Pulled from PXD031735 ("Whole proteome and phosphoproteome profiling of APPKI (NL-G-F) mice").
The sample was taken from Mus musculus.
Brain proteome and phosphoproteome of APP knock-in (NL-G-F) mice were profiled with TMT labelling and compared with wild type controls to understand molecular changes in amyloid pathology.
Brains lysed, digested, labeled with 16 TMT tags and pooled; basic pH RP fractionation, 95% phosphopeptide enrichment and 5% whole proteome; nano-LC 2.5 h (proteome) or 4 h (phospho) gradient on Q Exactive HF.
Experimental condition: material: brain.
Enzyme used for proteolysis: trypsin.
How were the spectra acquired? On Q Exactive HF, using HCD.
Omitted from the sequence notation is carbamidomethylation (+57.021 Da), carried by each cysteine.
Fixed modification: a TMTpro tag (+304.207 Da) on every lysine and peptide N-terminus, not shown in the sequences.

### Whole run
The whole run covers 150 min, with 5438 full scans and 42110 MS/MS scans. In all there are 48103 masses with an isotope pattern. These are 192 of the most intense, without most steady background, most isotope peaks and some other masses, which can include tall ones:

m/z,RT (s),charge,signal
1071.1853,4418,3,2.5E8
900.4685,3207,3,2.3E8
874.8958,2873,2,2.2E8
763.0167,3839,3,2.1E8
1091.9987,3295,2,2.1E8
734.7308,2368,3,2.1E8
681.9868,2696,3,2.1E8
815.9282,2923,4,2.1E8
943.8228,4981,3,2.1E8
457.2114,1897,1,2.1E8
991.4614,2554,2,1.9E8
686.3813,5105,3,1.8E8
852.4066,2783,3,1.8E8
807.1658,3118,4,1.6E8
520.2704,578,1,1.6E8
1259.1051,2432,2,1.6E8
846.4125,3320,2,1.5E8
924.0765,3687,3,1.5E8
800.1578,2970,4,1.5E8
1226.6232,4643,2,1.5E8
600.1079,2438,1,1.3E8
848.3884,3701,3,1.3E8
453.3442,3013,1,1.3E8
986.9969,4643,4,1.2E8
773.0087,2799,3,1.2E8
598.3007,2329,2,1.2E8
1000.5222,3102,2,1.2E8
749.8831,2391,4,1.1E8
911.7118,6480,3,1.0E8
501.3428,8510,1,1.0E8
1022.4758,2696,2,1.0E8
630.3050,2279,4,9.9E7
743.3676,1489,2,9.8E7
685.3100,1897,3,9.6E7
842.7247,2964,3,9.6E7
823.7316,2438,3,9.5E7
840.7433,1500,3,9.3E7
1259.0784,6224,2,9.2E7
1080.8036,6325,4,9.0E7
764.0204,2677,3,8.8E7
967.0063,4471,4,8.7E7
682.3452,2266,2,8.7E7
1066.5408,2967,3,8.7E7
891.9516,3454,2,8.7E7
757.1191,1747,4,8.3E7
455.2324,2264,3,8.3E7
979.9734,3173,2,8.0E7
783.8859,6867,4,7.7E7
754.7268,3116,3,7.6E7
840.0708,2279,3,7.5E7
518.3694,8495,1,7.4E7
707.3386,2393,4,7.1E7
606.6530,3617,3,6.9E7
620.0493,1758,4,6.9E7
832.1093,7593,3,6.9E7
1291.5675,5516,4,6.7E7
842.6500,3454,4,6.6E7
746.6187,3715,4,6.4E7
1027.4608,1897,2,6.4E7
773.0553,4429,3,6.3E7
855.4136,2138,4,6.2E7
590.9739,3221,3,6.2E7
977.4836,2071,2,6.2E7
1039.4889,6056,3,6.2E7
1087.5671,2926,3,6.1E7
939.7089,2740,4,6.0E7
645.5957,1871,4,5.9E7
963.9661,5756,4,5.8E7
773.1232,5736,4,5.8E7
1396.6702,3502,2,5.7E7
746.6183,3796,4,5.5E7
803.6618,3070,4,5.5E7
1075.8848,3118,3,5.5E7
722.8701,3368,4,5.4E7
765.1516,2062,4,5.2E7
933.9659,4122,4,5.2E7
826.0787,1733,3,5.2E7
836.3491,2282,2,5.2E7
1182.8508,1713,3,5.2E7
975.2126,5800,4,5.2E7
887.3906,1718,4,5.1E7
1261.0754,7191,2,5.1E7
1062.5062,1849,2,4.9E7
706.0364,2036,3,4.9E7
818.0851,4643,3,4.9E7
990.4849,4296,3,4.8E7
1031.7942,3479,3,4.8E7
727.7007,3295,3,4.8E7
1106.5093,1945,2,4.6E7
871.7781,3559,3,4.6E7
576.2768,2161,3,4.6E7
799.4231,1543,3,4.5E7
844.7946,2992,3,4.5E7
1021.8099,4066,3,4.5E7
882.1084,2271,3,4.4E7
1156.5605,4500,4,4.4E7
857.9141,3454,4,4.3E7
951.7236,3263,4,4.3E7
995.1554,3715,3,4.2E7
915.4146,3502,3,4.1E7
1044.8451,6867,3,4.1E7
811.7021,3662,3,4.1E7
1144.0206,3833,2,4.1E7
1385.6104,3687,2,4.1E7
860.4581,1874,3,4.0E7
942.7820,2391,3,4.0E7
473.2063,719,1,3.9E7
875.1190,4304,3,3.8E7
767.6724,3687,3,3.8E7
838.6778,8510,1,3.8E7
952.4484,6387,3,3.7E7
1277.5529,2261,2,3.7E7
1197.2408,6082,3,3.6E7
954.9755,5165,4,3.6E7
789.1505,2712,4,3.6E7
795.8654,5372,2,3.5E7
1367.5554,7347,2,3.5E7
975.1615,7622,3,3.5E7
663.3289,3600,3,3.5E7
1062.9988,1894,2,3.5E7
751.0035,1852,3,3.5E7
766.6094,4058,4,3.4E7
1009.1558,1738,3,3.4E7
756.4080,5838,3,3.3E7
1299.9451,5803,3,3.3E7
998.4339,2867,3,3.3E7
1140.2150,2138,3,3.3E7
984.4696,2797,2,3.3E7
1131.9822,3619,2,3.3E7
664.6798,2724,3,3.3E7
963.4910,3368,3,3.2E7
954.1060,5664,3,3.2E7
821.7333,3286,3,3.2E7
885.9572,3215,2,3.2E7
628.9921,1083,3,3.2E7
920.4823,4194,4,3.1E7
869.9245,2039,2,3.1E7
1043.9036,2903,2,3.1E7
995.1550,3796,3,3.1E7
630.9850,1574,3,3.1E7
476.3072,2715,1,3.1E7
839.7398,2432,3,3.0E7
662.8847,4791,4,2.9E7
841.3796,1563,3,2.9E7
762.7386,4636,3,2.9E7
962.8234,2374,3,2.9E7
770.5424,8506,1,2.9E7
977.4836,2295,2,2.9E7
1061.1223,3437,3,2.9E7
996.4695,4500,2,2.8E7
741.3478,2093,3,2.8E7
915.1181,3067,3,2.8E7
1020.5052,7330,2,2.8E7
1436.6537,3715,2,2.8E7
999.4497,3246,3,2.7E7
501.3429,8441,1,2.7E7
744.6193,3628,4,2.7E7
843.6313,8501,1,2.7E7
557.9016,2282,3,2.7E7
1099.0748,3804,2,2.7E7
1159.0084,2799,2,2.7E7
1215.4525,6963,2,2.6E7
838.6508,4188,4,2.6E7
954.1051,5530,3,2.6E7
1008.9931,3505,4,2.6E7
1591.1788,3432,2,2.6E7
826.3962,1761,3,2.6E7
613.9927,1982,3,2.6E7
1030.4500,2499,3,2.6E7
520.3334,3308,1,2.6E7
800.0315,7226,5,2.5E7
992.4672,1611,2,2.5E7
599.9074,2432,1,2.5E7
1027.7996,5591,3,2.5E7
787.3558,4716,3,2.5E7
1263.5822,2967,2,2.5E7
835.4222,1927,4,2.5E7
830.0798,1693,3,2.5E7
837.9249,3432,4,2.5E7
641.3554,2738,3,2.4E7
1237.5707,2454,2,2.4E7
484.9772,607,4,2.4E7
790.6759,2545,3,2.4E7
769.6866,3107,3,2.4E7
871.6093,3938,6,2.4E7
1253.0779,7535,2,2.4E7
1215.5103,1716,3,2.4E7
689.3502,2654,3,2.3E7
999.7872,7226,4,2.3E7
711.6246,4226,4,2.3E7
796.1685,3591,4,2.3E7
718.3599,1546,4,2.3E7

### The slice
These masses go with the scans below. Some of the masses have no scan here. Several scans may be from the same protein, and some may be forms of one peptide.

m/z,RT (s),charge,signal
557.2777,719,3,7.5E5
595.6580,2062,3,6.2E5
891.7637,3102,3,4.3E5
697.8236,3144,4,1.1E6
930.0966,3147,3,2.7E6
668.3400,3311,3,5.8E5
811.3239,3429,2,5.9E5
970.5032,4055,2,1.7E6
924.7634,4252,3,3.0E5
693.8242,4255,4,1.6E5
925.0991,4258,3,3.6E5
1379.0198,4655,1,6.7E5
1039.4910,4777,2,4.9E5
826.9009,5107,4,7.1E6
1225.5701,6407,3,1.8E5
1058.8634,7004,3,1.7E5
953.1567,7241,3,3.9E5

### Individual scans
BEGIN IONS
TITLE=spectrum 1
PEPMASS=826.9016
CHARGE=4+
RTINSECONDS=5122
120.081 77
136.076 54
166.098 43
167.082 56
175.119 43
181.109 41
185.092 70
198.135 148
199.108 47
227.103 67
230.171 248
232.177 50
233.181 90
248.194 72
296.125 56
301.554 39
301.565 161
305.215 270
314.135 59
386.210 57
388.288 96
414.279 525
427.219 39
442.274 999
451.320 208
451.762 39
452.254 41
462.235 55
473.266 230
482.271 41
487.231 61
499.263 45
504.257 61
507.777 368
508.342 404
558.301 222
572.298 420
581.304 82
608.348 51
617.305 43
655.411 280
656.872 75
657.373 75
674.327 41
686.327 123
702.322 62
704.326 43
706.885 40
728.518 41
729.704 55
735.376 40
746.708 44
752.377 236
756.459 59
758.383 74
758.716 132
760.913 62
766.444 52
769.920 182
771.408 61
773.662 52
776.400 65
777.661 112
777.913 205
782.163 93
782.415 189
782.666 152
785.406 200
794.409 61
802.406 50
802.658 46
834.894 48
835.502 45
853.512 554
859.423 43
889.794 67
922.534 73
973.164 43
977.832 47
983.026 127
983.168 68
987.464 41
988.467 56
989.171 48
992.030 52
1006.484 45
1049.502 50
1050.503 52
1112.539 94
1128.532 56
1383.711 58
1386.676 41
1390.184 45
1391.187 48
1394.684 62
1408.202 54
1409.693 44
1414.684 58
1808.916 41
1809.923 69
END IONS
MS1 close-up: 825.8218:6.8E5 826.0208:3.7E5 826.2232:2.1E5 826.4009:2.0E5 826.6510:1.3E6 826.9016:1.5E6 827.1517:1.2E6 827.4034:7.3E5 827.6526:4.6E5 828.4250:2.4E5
Peak labels: 451.320 is y1; 508.342 is y2; 655.411 is y3; 756.459 is y4; 853.512 is y5; 442.274 is b1; 473.266 is b5^2+; 835.502 is y5-H2O; 922.534 is y6-H3PO4; 656.872 is y9-H3PO4^2+; 769.920 is y11-H3PO4^2+; 983.026 is y15-H3PO4^2+; 608.348 is b3-H2O; 771.408 is b4-H2O; 386.210 is b4-H2O^2+; 507.777 is b6-H3PO4^2+; 572.298 is b7-H3PO4^2+; 704.326 is b9-H2O^2+; 785.406 is b11-H3PO4^2+; 414.279 is a1; 167.082 is PS-H2O internal; 185.092 is PS internal; 199.108 is PT internal; 227.103 is EP internal; 296.125 is EPS-H2O internal; 314.135 is EPS internal; 427.219 is EPSL internal; 504.257 is PSYR internal; 617.305 is PESFR internal; 120.081 is imm(F); 136.076 is imm(Y); 305.215 is tag ion; 657.373 is y9-H3PO4^2+ iso1
Ranking:
1. HPSYRS[+79.9663]EPSLEPESFRS[+79.9663]PTFGK as its M+1 isotope (0.95)
Source protein: Palmitoyltransferase ZDHHC5 (Zdhhc5, Q8VDZ4)

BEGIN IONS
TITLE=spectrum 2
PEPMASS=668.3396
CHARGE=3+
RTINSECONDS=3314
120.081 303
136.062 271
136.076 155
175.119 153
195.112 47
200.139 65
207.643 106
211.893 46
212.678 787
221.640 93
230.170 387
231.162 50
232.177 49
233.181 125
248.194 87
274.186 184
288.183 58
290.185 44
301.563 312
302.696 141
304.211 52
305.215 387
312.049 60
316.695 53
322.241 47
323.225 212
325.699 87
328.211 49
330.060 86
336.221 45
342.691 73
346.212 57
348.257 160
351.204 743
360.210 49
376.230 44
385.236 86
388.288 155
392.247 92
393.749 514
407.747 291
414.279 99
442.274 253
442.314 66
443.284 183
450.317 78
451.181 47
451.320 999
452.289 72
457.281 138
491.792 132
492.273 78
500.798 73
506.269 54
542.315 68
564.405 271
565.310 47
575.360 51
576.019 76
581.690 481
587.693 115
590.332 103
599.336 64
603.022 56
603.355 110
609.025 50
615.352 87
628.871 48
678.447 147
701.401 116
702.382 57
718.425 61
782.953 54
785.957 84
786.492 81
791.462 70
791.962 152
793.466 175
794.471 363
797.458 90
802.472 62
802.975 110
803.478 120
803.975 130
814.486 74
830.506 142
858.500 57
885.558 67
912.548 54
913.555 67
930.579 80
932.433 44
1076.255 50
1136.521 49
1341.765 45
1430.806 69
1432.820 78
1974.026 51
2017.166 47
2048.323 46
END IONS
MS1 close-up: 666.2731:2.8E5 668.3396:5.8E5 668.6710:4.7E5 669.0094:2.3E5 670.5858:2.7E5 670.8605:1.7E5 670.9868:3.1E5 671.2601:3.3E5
Peak labels: 451.320 is y1; 564.405 is y2; 678.447 is y3; 231.162 is b1^2+; 575.360 is b2; 288.183 is b2^2+; 316.695 is b3^2+; 506.269 is b6^2+; 615.352 is b3-NH3; 701.401 is b4-H3PO4; 351.204 is b4-H3PO4^2+; 814.486 is b5-H3PO4; 407.747 is b5-H3PO4^2+; 913.555 is b6-H3PO4; 457.281 is b6-H3PO4^2+; 305.215 is tag ion
Ranking:
1. RNGS[+79.9663]IVS[+79.9663]M[+15.9949]NLK (0.99)
Source protein: Potassium voltage-gated channel subfamily B member 2 (Kcnb2, A6H8H5)

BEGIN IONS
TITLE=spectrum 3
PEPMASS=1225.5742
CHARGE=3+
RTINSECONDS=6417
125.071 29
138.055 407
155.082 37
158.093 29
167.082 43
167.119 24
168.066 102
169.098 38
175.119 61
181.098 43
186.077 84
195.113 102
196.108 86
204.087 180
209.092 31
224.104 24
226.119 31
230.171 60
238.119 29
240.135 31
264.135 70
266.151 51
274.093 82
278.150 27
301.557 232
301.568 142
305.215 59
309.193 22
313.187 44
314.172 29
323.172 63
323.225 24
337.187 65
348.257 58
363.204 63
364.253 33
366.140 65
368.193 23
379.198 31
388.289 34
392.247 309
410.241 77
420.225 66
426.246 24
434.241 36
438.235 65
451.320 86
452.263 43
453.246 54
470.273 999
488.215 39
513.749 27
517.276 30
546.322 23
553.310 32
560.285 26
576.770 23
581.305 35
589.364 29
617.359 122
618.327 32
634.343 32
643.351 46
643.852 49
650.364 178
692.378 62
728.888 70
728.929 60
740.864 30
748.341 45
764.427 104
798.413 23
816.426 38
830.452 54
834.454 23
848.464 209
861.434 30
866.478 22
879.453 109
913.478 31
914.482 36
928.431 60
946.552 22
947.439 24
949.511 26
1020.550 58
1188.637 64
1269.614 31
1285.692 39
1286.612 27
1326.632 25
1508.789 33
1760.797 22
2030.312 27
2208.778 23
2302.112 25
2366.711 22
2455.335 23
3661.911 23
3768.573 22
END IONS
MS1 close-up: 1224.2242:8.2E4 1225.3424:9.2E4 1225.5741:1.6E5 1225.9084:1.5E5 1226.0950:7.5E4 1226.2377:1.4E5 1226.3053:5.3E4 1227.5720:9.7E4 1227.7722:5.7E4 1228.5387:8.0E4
Peak labels: none
Ranking: no reliable match

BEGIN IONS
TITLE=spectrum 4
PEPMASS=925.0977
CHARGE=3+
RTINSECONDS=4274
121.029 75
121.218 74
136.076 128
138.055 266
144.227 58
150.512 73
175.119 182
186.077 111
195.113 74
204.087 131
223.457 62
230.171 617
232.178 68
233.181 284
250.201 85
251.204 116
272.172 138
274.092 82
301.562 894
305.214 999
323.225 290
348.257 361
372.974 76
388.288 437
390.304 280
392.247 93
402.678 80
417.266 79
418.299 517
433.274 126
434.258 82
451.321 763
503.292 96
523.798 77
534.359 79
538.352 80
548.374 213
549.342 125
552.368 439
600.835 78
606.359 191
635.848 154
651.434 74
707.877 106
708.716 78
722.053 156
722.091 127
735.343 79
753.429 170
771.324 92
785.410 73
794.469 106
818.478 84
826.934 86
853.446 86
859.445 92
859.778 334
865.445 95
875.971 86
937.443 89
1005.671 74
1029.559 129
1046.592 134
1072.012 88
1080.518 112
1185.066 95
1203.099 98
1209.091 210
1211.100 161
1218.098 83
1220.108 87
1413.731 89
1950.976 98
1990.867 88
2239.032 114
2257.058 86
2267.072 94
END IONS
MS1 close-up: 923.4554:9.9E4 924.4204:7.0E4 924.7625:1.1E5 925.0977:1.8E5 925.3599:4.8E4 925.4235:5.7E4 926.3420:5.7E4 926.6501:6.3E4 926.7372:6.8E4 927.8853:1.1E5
Peak labels: 451.321 is y1; 552.368 is y2; 794.469 is y4; 418.299 is b1; 549.342 is b2; 606.359 is b3; 753.429 is b4; 1046.592 is b6; 523.798 is b6^2+; 600.835 is b8^2+; 534.359 is y2-H2O; 1029.559 is b6-NH3; 390.304 is a1; 305.214 is tag ion
Ranking:
1. IMGFHRPGS[+79.9663]GS[+79.9663]EEENQTK as its M+1 isotope (0.95)
Source protein: Guided entry of tail-anchored proteins factor CAMLG (Camlg, P49070)

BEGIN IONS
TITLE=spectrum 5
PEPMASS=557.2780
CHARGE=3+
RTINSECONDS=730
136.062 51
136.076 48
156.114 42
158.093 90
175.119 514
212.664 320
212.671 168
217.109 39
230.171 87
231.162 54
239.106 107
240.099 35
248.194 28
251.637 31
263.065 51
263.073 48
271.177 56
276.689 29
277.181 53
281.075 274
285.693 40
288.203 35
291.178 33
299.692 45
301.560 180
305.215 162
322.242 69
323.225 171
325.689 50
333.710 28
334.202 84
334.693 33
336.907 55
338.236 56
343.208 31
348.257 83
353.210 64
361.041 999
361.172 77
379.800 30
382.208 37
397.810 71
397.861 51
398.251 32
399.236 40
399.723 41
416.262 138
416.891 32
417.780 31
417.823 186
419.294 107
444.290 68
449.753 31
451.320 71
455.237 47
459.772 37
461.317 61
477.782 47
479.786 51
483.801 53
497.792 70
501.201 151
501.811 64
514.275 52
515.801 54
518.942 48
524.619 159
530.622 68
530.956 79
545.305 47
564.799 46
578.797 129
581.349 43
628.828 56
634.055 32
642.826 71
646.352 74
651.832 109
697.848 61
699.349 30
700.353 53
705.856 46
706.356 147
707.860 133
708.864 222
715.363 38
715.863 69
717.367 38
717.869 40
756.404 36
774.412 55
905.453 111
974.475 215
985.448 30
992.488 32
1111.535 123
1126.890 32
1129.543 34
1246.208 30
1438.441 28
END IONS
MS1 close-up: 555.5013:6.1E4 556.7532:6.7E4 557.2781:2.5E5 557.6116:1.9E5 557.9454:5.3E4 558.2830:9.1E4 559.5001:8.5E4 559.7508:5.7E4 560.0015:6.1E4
Peak labels: 175.119 is y1; 288.203 is y2; 416.262 is y3; 545.305 is y4; 646.352 is y5; 774.412 is y6; 905.453 is y7; 461.317 is b1; 231.162 is b1^2+; 299.692 is b2^2+; 158.093 is y1-NH3; 271.177 is y2-NH3; 398.251 is y3-H2O; 399.236 is y3-NH3; 756.404 is y6-H2O; 974.475 is y8-H3PO4; 1111.535 is y9-H3PO4; 581.349 is b2-NH3; 291.178 is b2-NH3^2+; 334.202 is b3-H3PO4^2+; 399.723 is b4-H3PO4^2+; 514.275 is b6-H3PO4^2+; 578.797 is b7-H3PO4^2+; 642.826 is b8-H3PO4^2+; 524.619 is parent-H3PO4^3+; 305.215 is tag ion
Ranking:
1. RHS[+79.9663]MQTEQIR (0.99)
Source protein: Ankyrin repeat domain 34A (Ankrd34a, B2RW11)

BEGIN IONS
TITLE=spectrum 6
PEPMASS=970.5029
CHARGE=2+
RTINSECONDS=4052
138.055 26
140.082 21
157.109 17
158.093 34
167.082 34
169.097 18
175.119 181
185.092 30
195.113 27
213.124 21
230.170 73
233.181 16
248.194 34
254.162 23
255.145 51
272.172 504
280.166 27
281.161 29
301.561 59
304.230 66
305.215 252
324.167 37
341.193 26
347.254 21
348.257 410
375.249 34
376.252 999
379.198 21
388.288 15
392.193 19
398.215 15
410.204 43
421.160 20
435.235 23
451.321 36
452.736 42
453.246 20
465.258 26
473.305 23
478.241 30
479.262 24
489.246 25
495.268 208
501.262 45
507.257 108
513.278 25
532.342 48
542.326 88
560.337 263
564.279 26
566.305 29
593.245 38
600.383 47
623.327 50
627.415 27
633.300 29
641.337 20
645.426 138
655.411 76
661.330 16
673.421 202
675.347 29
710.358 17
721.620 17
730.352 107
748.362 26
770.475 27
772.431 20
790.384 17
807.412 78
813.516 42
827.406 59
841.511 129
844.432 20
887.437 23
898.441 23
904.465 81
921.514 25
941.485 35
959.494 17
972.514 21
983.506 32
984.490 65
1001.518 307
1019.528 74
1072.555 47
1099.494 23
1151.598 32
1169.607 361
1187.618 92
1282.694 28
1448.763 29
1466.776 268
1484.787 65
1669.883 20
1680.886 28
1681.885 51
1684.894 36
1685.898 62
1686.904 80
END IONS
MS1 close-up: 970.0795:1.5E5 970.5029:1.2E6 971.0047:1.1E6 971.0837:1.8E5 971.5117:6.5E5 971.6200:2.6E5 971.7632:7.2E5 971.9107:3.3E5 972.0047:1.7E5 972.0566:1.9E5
Peak labels: 175.119 is y1; 272.172 is y2; 593.245 is y5; 1099.494 is y11; 376.252 is b1; 473.305 is b2; 560.337 is b3; 673.421 is b4; 770.475 is b5; 841.511 is b6; 157.109 is y1-H2O; 158.093 is y1-NH3; 254.162 is y2-H2O; 255.145 is y2-NH3; 341.193 is y3-H3PO4; 421.160 is y3-H2O; 398.215 is y4-H3PO4; 495.268 is y5-H3PO4; 566.305 is y6-H3PO4; 623.327 is y7-H3PO4; 710.358 is y8-H3PO4; 807.412 is y9-H3PO4; 904.465 is y10-H3PO4; 452.736 is y10-H3PO4^2+; 1001.518 is y11-H3PO4; 501.262 is y11-H3PO4^2+; 1072.555 is y12-H3PO4; 1169.607 is y13-H3PO4; 1282.694 is y14-H3PO4; 1466.776 is y16-H3PO4; 542.326 is b3-H2O; 655.411 is b4-H2O; 348.257 is a1; 532.342 is a3; 645.426 is a4; 813.516 is a6; 921.514 is parent-H3PO4^2+; 167.082 is PS-H2O internal; 169.097 is PA internal; 185.092 is PS internal; 195.113 is PP internal; 379.198 is PPPS internal; 410.204 is PPSGA internal; 507.257 is PPPSGA internal; 305.215 is tag ion
Ranking:
1. APSLPAPPPSGAPGS[+79.9663]PR (0.99)
Source protein: Ankyrin repeat domain 34A (Ankrd34a, B2RW11)

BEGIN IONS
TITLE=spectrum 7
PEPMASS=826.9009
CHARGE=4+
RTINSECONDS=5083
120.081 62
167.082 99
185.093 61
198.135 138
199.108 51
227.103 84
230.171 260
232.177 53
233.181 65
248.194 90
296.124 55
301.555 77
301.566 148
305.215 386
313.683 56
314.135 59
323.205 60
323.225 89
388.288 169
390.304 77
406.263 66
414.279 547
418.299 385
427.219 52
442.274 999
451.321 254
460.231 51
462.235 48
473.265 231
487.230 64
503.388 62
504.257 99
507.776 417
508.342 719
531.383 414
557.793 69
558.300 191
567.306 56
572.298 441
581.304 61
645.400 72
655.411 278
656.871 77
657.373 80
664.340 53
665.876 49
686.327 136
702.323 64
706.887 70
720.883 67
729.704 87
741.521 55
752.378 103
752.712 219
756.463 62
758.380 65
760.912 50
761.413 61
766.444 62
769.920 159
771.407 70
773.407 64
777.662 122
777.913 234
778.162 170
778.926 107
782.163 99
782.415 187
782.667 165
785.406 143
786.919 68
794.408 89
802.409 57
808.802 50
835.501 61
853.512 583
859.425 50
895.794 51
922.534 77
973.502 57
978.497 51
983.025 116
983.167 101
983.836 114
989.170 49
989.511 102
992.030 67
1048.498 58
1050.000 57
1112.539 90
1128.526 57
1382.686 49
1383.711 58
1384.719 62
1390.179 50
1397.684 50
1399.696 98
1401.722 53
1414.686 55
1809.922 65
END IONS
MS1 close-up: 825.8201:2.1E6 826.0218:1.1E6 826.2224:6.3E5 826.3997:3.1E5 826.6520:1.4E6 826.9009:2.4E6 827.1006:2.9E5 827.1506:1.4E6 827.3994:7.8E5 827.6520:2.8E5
Peak labels: 451.321 is y1; 508.342 is y2; 655.411 is y3; 756.463 is y4; 853.512 is y5; 442.274 is b1; 313.683 is b3^2+; 473.265 is b5^2+; 835.501 is y5-H2O; 922.534 is y6-H3PO4; 656.871 is y9-H3PO4^2+; 769.920 is y11-H3PO4^2+; 983.025 is y15-H3PO4^2+; 771.407 is b4-H2O; 507.776 is b6-H3PO4^2+; 572.298 is b7-H3PO4^2+; 664.340 is b9-H3PO4^2+; 720.883 is b10-H3PO4^2+; 785.406 is b11-H3PO4^2+; 414.279 is a1; 167.082 is PS-H2O internal; 185.093 is PS internal; 199.108 is PT internal; 227.103 is EP internal; 296.124 is EPS-H2O internal; 314.135 is EPS internal; 427.219 is EPSL internal; 504.257 is PSYR internal; 120.081 is imm(F); 305.215 is tag ion; 657.373 is y9-H3PO4^2+ iso1
Ranking:
1. HPSYRS[+79.9663]EPSLEPESFRS[+79.9663]PTFGK as its M+1 isotope (0.95)
Source protein: Palmitoyltransferase ZDHHC5 (Zdhhc5, Q8VDZ4)

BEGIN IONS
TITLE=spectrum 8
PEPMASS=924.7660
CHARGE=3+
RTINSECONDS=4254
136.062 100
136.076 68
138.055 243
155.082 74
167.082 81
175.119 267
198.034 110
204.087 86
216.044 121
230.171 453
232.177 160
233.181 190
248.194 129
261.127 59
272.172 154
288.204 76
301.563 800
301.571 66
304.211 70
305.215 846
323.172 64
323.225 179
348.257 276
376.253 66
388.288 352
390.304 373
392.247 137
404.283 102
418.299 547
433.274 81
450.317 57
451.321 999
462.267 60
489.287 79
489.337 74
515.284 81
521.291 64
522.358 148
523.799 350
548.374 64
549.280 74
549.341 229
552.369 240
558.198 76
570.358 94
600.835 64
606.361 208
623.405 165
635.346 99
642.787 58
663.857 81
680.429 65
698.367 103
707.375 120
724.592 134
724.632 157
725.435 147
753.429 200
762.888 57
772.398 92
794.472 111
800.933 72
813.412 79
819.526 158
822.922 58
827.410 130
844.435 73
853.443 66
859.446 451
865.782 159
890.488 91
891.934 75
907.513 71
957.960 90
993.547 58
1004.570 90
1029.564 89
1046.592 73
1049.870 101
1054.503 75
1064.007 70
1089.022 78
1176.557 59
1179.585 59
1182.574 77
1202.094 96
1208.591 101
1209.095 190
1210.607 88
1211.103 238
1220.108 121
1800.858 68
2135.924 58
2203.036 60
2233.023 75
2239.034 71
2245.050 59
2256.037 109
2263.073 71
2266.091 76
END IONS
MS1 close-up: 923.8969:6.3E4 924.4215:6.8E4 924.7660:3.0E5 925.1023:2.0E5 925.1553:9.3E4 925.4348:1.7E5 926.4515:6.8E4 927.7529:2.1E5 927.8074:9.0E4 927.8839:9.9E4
Peak labels: 451.321 is y1; 552.369 is y2; 680.429 is y3; 794.472 is y4; 418.299 is b1; 549.341 is b2; 606.361 is b3; 753.429 is b4; 890.488 is b5; 1046.592 is b6; 523.799 is b6^2+; 600.835 is b8^2+; 1029.564 is b6-NH3; 515.284 is b6-NH3^2+; 635.346 is b9-H3PO4^2+; 663.857 is b10-H3PO4^2+; 390.304 is a1; 725.435 is a4; 305.215 is tag ion
Ranking:
1. IMGFHRPGS[+79.9663]GS[+79.9663]EEENQTK (0.98)
Source protein: Guided entry of tail-anchored proteins factor CAMLG (Camlg, P49070)

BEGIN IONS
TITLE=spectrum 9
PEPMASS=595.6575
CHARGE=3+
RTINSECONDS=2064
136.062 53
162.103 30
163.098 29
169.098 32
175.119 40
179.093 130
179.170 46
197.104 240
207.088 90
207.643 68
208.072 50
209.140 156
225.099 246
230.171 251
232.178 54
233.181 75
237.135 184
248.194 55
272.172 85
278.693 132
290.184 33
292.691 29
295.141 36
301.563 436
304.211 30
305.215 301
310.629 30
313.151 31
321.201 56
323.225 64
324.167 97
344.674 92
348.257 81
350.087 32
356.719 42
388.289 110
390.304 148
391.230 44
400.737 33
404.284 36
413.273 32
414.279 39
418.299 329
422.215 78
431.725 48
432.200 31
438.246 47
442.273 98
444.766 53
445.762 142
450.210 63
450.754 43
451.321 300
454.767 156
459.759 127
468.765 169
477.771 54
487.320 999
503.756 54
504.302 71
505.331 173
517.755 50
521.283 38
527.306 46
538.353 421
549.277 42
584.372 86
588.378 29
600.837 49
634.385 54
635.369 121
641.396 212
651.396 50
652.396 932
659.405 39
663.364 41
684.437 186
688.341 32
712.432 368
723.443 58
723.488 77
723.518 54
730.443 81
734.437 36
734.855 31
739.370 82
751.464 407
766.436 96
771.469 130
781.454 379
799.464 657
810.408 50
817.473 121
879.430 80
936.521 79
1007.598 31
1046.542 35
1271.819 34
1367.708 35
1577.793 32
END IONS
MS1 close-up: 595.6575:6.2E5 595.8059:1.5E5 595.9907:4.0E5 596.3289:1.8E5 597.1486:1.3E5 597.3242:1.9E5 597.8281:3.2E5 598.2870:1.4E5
Peak labels: 451.321 is y1; 538.353 is y2; 652.396 is y3; 751.464 is y4; 444.766 is y5^2+; 600.837 is y9^2+; 418.299 is b1; 739.370 is b4; 810.408 is b5; 517.755 is b7^2+; 634.385 is y3-H2O; 635.369 is y3-NH3; 734.437 is y4-NH3; 487.320 is b2-H3PO4; 584.372 is b3-H3PO4; 641.396 is b4-H3PO4; 712.432 is b5-H3PO4; 799.464 is b6-H3PO4; 879.430 is b6-H2O; 936.521 is b7-H3PO4; 468.765 is b7-H3PO4^2+; 390.304 is a1; 197.104 is SH-CO internal; 207.088 is SH-H2O internal; 209.140 is HV-CO internal; 225.099 is SH internal; 237.135 is HV internal; 313.151 is PGAS internal; 324.167 is SHV internal; 450.210 is PGASH internal; 549.277 is PGASHV internal; 305.215 is tag ion
Ranking:
1. IS[+79.9663]PGASHVNSK (0.99)
Source protein: Opioid growth factor receptor-like protein 1 (Ogfrl1, Q8VE52)

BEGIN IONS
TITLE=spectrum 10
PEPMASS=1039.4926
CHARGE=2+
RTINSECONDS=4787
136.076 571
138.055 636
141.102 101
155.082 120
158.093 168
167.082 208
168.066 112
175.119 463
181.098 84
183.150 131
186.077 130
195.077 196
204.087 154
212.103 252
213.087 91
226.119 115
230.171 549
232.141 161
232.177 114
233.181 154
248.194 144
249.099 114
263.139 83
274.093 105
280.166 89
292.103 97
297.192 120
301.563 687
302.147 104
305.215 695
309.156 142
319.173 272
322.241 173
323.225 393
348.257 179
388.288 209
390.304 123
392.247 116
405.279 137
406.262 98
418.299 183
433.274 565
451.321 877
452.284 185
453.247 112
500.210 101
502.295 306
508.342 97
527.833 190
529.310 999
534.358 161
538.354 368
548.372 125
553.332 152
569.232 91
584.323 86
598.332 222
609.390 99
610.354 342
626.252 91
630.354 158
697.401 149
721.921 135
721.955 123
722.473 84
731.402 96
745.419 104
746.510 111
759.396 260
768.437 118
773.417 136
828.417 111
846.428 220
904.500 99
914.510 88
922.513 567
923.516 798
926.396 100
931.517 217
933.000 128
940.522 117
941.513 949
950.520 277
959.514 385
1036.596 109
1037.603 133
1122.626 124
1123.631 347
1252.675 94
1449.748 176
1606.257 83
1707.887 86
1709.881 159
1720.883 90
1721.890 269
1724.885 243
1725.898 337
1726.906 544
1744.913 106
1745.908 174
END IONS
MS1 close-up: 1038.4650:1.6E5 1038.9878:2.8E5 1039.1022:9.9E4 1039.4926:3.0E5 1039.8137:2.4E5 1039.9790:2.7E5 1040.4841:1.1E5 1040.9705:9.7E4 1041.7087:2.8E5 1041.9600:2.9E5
Peak labels: 175.119 is y1; 232.141 is y2; 319.173 is y3; 529.310 is y5; 433.274 is b1; 158.093 is y1-NH3; 302.147 is y3-NH3; 598.332 is y6-H3PO4; 697.401 is y7-H3PO4; 768.437 is y8-H3PO4; 922.513 is y10-H3PO4; 1122.626 is y12-H3PO4; 502.295 is b2-H3PO4; 630.354 is b3-H3PO4; 759.396 is b4-H3PO4; 846.428 is b5-H3PO4; 926.396 is b5-H2O; 959.514 is b6-H3PO4; 405.279 is a1; 226.119 is PGA internal; 305.215 is tag ion; 923.516 is y10-H3PO4 iso1; 1123.631 is y12-H3PO4 iso1
Ranking:
1. QS[+79.9663]QESLPGAVS[+79.9663]PLSGR as its M+1 isotope (0.99)
Source protein: Ankyrin repeat domain 34A (Ankrd34a, B2RW11)

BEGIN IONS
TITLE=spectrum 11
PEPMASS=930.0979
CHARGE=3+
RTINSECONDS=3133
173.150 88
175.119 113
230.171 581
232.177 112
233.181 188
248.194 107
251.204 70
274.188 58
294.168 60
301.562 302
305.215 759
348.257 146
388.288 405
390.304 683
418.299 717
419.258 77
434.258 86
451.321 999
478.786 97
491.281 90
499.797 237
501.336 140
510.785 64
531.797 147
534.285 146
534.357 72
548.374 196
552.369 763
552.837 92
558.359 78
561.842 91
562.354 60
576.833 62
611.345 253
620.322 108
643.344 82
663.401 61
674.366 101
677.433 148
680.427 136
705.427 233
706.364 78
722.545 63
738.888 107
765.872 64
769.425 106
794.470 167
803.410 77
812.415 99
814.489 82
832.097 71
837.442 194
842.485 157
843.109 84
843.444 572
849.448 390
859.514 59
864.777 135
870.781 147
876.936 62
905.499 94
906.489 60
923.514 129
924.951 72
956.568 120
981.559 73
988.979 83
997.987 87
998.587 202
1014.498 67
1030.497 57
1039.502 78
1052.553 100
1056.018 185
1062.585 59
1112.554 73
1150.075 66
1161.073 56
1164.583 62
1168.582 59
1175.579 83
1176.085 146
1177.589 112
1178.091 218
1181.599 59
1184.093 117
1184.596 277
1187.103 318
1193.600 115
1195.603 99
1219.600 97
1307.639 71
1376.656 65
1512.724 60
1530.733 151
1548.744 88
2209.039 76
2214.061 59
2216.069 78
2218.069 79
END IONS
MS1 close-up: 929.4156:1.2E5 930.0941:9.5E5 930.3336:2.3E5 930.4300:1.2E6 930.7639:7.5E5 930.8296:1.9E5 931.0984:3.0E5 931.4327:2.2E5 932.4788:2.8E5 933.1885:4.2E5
Against scan 8, this peptide measures about 16.00 Da heavier. The peaks in common include that scan's b1, y1, y2, y3 and y4. Moved by the same mass, divided by the ion's charge: scan 8's b4 to 769.425, b5 to 906.489, b6 to 1062.585, b6^2+ to 531.797.
Peak labels: 451.321 is y1; 552.369 is y2; 680.427 is y3; 794.470 is y4; 923.514 is y5; 1052.553 is y6; 1181.599 is y7; 418.299 is b1; 769.425 is b4; 906.489 is b5; 1062.585 is b6; 531.797 is b6^2+; 534.357 is y2-H2O; 663.401 is y3-NH3; 905.499 is y5-H2O; 1307.639 is y9-H3PO4; 501.336 is b2-CH4SO; 558.359 is b3-CH4SO; 705.427 is b4-CH4SO; 842.485 is b5-CH4SO; 998.587 is b6-CH4SO; 643.344 is b9-H3PO4^2+; 390.304 is a1; 305.215 is tag ion
Ranking:
1. IM[+15.9949]GFHRPGS[+79.9663]GS[+79.9663]EEENQTK (0.99)
Source protein: Guided entry of tail-anchored proteins factor CAMLG (Camlg, P49070)

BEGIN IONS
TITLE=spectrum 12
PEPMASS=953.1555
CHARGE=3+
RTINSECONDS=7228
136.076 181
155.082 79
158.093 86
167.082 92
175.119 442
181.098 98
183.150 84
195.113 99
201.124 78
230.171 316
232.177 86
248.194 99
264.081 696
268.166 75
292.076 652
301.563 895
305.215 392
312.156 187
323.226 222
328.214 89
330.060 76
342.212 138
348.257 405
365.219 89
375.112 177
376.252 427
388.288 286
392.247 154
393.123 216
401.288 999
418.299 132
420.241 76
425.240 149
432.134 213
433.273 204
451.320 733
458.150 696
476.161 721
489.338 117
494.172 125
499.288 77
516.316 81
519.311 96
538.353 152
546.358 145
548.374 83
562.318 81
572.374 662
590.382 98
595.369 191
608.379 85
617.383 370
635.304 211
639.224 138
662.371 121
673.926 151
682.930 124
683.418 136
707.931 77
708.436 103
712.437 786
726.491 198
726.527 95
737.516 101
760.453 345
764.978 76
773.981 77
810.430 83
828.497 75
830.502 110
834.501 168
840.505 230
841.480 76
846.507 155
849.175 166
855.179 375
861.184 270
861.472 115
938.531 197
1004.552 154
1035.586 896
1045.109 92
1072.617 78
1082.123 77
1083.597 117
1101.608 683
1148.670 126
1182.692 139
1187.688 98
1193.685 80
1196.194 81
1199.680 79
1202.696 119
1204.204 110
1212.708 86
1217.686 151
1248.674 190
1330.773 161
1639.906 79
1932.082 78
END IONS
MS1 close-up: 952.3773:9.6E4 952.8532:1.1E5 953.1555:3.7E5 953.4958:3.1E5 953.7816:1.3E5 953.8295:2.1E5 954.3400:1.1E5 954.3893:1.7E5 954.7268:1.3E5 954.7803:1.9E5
Peak labels: 175.119 is y1; 401.288 is y3; 516.316 is y4; 712.437 is y6; 841.480 is y7; 938.531 is y8; 1035.586 is y9; 1148.670 is y10; 737.516 is b1; 158.093 is y1-NH3; 499.288 is y4-NH3; 1217.686 is y11-H3PO4; 1330.773 is y12-H3PO4; 305.215 is tag ion
Ranking:
1. KTS[+79.9663]RS[+79.9663]TLS[+79.9663]LPPEPVDIIR (0.20)
2. KTS[+79.9663]RST[+79.9663]LS[+79.9663]LPPEPVDIIR (0.20)
3. KTSRS[+79.9663]T[+79.9663]LS[+79.9663]LPPEPVDIIR (0.20)
4. KT[+79.9663]S[+79.9663]RSTLS[+79.9663]LPPEPVDIIR (0.15)
The fragments leave the site open.
Source protein: Potassium voltage-gated channel subfamily B member 2 (Kcnb2, A6H8H5), if the peptide is right

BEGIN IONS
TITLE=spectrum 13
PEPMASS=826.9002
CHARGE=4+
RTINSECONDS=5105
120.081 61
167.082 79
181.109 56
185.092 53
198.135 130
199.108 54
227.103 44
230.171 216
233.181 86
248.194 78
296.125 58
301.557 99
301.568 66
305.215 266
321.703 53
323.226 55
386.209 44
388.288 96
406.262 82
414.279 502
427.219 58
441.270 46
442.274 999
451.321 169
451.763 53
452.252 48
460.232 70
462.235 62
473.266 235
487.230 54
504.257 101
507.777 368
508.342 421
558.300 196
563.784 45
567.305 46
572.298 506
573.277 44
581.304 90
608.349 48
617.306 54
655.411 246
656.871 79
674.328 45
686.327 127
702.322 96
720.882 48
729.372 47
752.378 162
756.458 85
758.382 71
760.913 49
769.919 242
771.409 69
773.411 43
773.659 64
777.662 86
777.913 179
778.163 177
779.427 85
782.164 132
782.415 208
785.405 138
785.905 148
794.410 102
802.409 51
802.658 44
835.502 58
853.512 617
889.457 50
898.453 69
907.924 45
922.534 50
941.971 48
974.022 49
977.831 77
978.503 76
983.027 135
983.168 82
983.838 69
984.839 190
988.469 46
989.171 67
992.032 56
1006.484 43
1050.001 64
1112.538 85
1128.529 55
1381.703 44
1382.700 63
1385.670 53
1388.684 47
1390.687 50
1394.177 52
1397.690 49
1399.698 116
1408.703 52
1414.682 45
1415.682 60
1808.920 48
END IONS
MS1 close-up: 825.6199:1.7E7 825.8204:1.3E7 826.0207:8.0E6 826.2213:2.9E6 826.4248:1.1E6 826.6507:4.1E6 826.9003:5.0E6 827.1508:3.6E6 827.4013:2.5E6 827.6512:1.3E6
Peak labels: 451.321 is y1; 508.342 is y2; 655.411 is y3; 756.458 is y4; 853.512 is y5; 442.274 is b1; 473.266 is b5^2+; 835.502 is y5-H2O; 922.534 is y6-H3PO4; 656.871 is y9-H3PO4^2+; 769.919 is y11-H3PO4^2+; 983.027 is y15-H3PO4^2+; 608.349 is b3-H2O; 771.409 is b4-H2O; 386.209 is b4-H2O^2+; 507.777 is b6-H3PO4^2+; 572.298 is b7-H3PO4^2+; 720.882 is b10-H3PO4^2+; 785.405 is b11-H3PO4^2+; 898.453 is b13-H3PO4^2+; 941.971 is b14-H3PO4^2+; 414.279 is a1; 167.082 is PS-H2O internal; 185.092 is PS internal; 199.108 is PT internal; 227.103 is EP internal; 427.219 is EPSL internal; 504.257 is PSYR internal; 617.306 is PESFR internal; 120.081 is imm(F); 305.215 is tag ion; 785.905 is b11-H3PO4^2+ iso1
Ranking:
1. HPSYRS[+79.9663]EPSLEPESFRS[+79.9663]PTFGK as its M+1 isotope (0.95)
Source protein: Palmitoyltransferase ZDHHC5 (Zdhhc5, Q8VDZ4)

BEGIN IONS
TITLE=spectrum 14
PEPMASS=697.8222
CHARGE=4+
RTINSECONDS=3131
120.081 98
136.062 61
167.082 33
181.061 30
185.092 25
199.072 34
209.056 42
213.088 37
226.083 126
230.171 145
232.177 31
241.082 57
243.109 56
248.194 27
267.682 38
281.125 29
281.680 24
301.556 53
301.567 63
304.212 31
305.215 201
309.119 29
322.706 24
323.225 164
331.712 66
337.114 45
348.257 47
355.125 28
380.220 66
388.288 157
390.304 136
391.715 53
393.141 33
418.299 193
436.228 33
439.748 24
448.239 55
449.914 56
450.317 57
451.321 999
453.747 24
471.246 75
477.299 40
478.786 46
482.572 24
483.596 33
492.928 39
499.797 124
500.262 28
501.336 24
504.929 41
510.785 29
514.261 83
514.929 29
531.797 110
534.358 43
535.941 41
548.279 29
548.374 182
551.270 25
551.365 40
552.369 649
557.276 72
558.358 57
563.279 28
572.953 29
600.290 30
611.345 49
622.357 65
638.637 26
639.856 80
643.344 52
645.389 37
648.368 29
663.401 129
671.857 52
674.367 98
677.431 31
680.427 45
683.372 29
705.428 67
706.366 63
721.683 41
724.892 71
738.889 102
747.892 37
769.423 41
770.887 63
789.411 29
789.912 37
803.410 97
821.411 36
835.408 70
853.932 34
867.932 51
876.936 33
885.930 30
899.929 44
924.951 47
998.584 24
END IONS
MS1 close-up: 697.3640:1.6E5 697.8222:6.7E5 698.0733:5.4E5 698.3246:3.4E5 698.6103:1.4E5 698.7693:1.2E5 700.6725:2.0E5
Same neutral mass as scan 11, at another charge and at about the same time. Recurring here: that scan's b1, b4, b6^2+, y1, y2 and y3.
Peak labels: 451.321 is y1; 552.369 is y2; 680.427 is y3; 418.299 is b1; 622.357 is b3; 769.423 is b4; 453.747 is b5^2+; 531.797 is b6^2+; 534.358 is y2-H2O; 267.682 is y2-H2O^2+; 663.401 is y3-NH3; 331.712 is y3-H2O^2+; 501.336 is b2-CH4SO; 558.358 is b3-CH4SO; 705.428 is b4-CH4SO; 998.584 is b6-CH4SO; 643.344 is b9-H3PO4^2+; 671.857 is b10-H3PO4^2+; 390.304 is a1; 448.239 is HRPG internal; 120.081 is imm(F); 305.215 is tag ion
Ranking:
1. IM[+15.9949]GFHRPGS[+79.9663]GS[+79.9663]EEENQTK (0.99)
Source protein: Guided entry of tail-anchored proteins factor CAMLG (Camlg, P49070)

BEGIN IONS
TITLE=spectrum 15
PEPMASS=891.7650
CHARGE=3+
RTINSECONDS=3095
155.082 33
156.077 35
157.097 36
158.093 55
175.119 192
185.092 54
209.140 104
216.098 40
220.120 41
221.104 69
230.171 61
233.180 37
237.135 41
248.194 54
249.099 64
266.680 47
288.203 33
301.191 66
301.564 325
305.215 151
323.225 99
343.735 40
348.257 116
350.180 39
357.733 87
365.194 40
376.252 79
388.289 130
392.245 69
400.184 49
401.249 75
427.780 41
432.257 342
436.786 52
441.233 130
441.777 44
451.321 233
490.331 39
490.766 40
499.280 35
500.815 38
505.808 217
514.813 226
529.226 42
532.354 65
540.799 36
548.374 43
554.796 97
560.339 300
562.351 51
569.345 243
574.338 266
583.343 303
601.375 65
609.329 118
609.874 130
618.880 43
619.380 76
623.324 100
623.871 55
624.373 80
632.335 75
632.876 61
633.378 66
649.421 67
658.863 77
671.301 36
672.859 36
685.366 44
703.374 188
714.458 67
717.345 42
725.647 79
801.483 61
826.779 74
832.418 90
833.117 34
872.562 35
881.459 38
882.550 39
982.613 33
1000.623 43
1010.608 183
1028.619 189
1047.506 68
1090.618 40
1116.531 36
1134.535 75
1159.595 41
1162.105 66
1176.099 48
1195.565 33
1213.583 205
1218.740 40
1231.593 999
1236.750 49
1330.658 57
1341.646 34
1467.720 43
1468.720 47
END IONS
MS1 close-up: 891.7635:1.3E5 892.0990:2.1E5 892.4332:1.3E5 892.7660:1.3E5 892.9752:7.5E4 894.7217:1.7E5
Peak labels: 175.119 is y1; 288.203 is y2; 432.257 is y4; 632.335 is y6; 703.374 is y7; 832.418 is y8; 1047.506 is y10; 1134.535 is y11; 1231.593 is y12; 1330.658 is y13; 1467.720 is y14; 376.252 is b1; 532.354 is b2; 266.680 is b2^2+; 350.180 is b3^2+; 158.093 is y1-NH3; 685.366 is y7-H2O; 1116.531 is y11-H2O; 1213.583 is y12-H2O; 601.375 is b3-H3PO4; 301.191 is b3-H3PO4^2+; 714.458 is b4-H3PO4; 357.733 is b4-H3PO4^2+; 881.459 is b5-H3PO4; 441.233 is b5-H3PO4^2+; 490.766 is b6-H3PO4^2+; 554.796 is b7-H3PO4^2+; 623.324 is b8-H3PO4^2+; 672.859 is b9-H3PO4^2+; 348.257 is a1; 365.194 is VQH internal; 400.184 is PSSQ internal; 529.226 is PSSQE internal; 305.215 is tag ion; 1468.720 is y14 iso1
Ranking:
1. ARS[+79.9663]LS[+79.9663]VQHVPSSQEAAEGSIR (0.99)
Source protein: Neuronal acetylcholine receptor subunit alpha-4 (Chrna4, O70174)

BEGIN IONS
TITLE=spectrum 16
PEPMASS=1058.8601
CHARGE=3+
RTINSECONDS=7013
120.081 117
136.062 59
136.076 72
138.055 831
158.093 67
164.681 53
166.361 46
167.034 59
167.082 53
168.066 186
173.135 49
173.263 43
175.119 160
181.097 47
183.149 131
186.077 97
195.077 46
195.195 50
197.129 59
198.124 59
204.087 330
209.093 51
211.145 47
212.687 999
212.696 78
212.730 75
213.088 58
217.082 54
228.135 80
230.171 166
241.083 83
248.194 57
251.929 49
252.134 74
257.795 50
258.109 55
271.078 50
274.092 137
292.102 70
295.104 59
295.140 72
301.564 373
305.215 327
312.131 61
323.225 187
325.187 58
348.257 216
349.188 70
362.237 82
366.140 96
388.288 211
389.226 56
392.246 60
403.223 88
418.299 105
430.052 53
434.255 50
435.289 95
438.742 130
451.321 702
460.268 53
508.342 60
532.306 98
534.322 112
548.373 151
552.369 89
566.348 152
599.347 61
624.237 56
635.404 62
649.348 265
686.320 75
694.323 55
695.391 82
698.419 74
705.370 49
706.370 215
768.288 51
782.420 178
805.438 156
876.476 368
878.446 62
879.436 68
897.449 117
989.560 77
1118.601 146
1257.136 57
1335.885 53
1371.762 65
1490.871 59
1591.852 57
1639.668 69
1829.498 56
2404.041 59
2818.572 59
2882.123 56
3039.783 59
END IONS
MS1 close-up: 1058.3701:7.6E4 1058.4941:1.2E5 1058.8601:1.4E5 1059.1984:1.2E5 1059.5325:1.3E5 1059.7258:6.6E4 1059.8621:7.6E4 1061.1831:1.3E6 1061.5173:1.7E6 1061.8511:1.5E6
Peak labels: 451.321 is y1; 566.348 is y2; 695.391 is y3; 782.420 is y4; 897.449 is y5; 534.322 is b2; 649.348 is b3; 706.370 is b4; 805.438 is b5; 876.476 is b6; 989.560 is b7; 1118.601 is b8; 879.436 is y5-H2O; 228.135 is GVA internal; 325.187 is PLN internal; 305.215 is tag ion
Ranking:
1. TQDGVALEIQPLNS[+79.9663]QEGLDSEDK (0.99)
Source protein: Plasma membrane calcium-transporting ATPase 4 (Atp2b4, Q6Q477)

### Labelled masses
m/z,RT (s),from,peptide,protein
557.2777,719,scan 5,RHS[+79.9663]MQTEQIR,Ankrd34a
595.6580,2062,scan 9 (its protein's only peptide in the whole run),IS[+79.9663]PGASHVNSK,Ogfrl1 (rests on one peptide)
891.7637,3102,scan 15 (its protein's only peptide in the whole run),ARS[+79.9663]LS[+79.9663]VQHVPSSQEAAEGSIR,Chrna4 (rests on one peptide)
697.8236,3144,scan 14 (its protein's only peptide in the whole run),IM[+15.9949]GFHRPGS[+79.9663]GS[+79.9663]EEENQTK,Camlg (rests on one peptide)
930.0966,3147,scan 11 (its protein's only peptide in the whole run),IM[+15.9949]GFHRPGS[+79.9663]GS[+79.9663]EEENQTK,Camlg (rests on one peptide)
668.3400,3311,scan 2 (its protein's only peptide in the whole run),RNGS[+79.9663]IVS[+79.9663]M[+15.9949]NLK,Kcnb2 (rests on one peptide)
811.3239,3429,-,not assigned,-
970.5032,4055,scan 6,APSLPAPPPSGAPGS[+79.9663]PR,Ankrd34a
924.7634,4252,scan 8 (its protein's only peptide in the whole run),IMGFHRPGS[+79.9663]GS[+79.9663]EEENQTK,Camlg (rests on one peptide)
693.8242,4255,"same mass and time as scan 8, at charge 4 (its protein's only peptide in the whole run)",IMGFHRPGS[+79.9663]GS[+79.9663]EEENQTK,Camlg (rests on one peptide)
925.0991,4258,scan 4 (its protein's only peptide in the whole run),IMGFHRPGS[+79.9663]GS[+79.9663]EEENQTK as its M+1 isotope,Camlg (rests on one peptide)
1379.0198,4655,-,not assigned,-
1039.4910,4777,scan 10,QS[+79.9663]QESLPGAVS[+79.9663]PLSGR as its M+1 isotope,Ankrd34a
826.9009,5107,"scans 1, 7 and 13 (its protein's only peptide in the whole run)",HPSYRS[+79.9663]EPSLEPESFRS[+79.9663]PTFGK as its M+1 isotope,Zdhhc5 (rests on one peptide)
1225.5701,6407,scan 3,not assigned,-
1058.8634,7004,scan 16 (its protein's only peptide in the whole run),TQDGVALEIQPLNS[+79.9663]QEGLDSEDK,Atp2b4 (rests on one peptide)
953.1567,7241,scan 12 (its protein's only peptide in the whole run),KTS[+79.9663]RS[+79.9663]TLS[+79.9663]LPPEPVDIIR (only a guess),"Kcnb2, if the peptide is right (rests on one peptide)"

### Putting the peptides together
- Scans 5, 6 and 10: 3 peptides of Ankyrin repeat domain 34A (Ankrd34a, B2RW11). These scans cover residues 381-396, 446-462 and 470-479 of its 495 residues.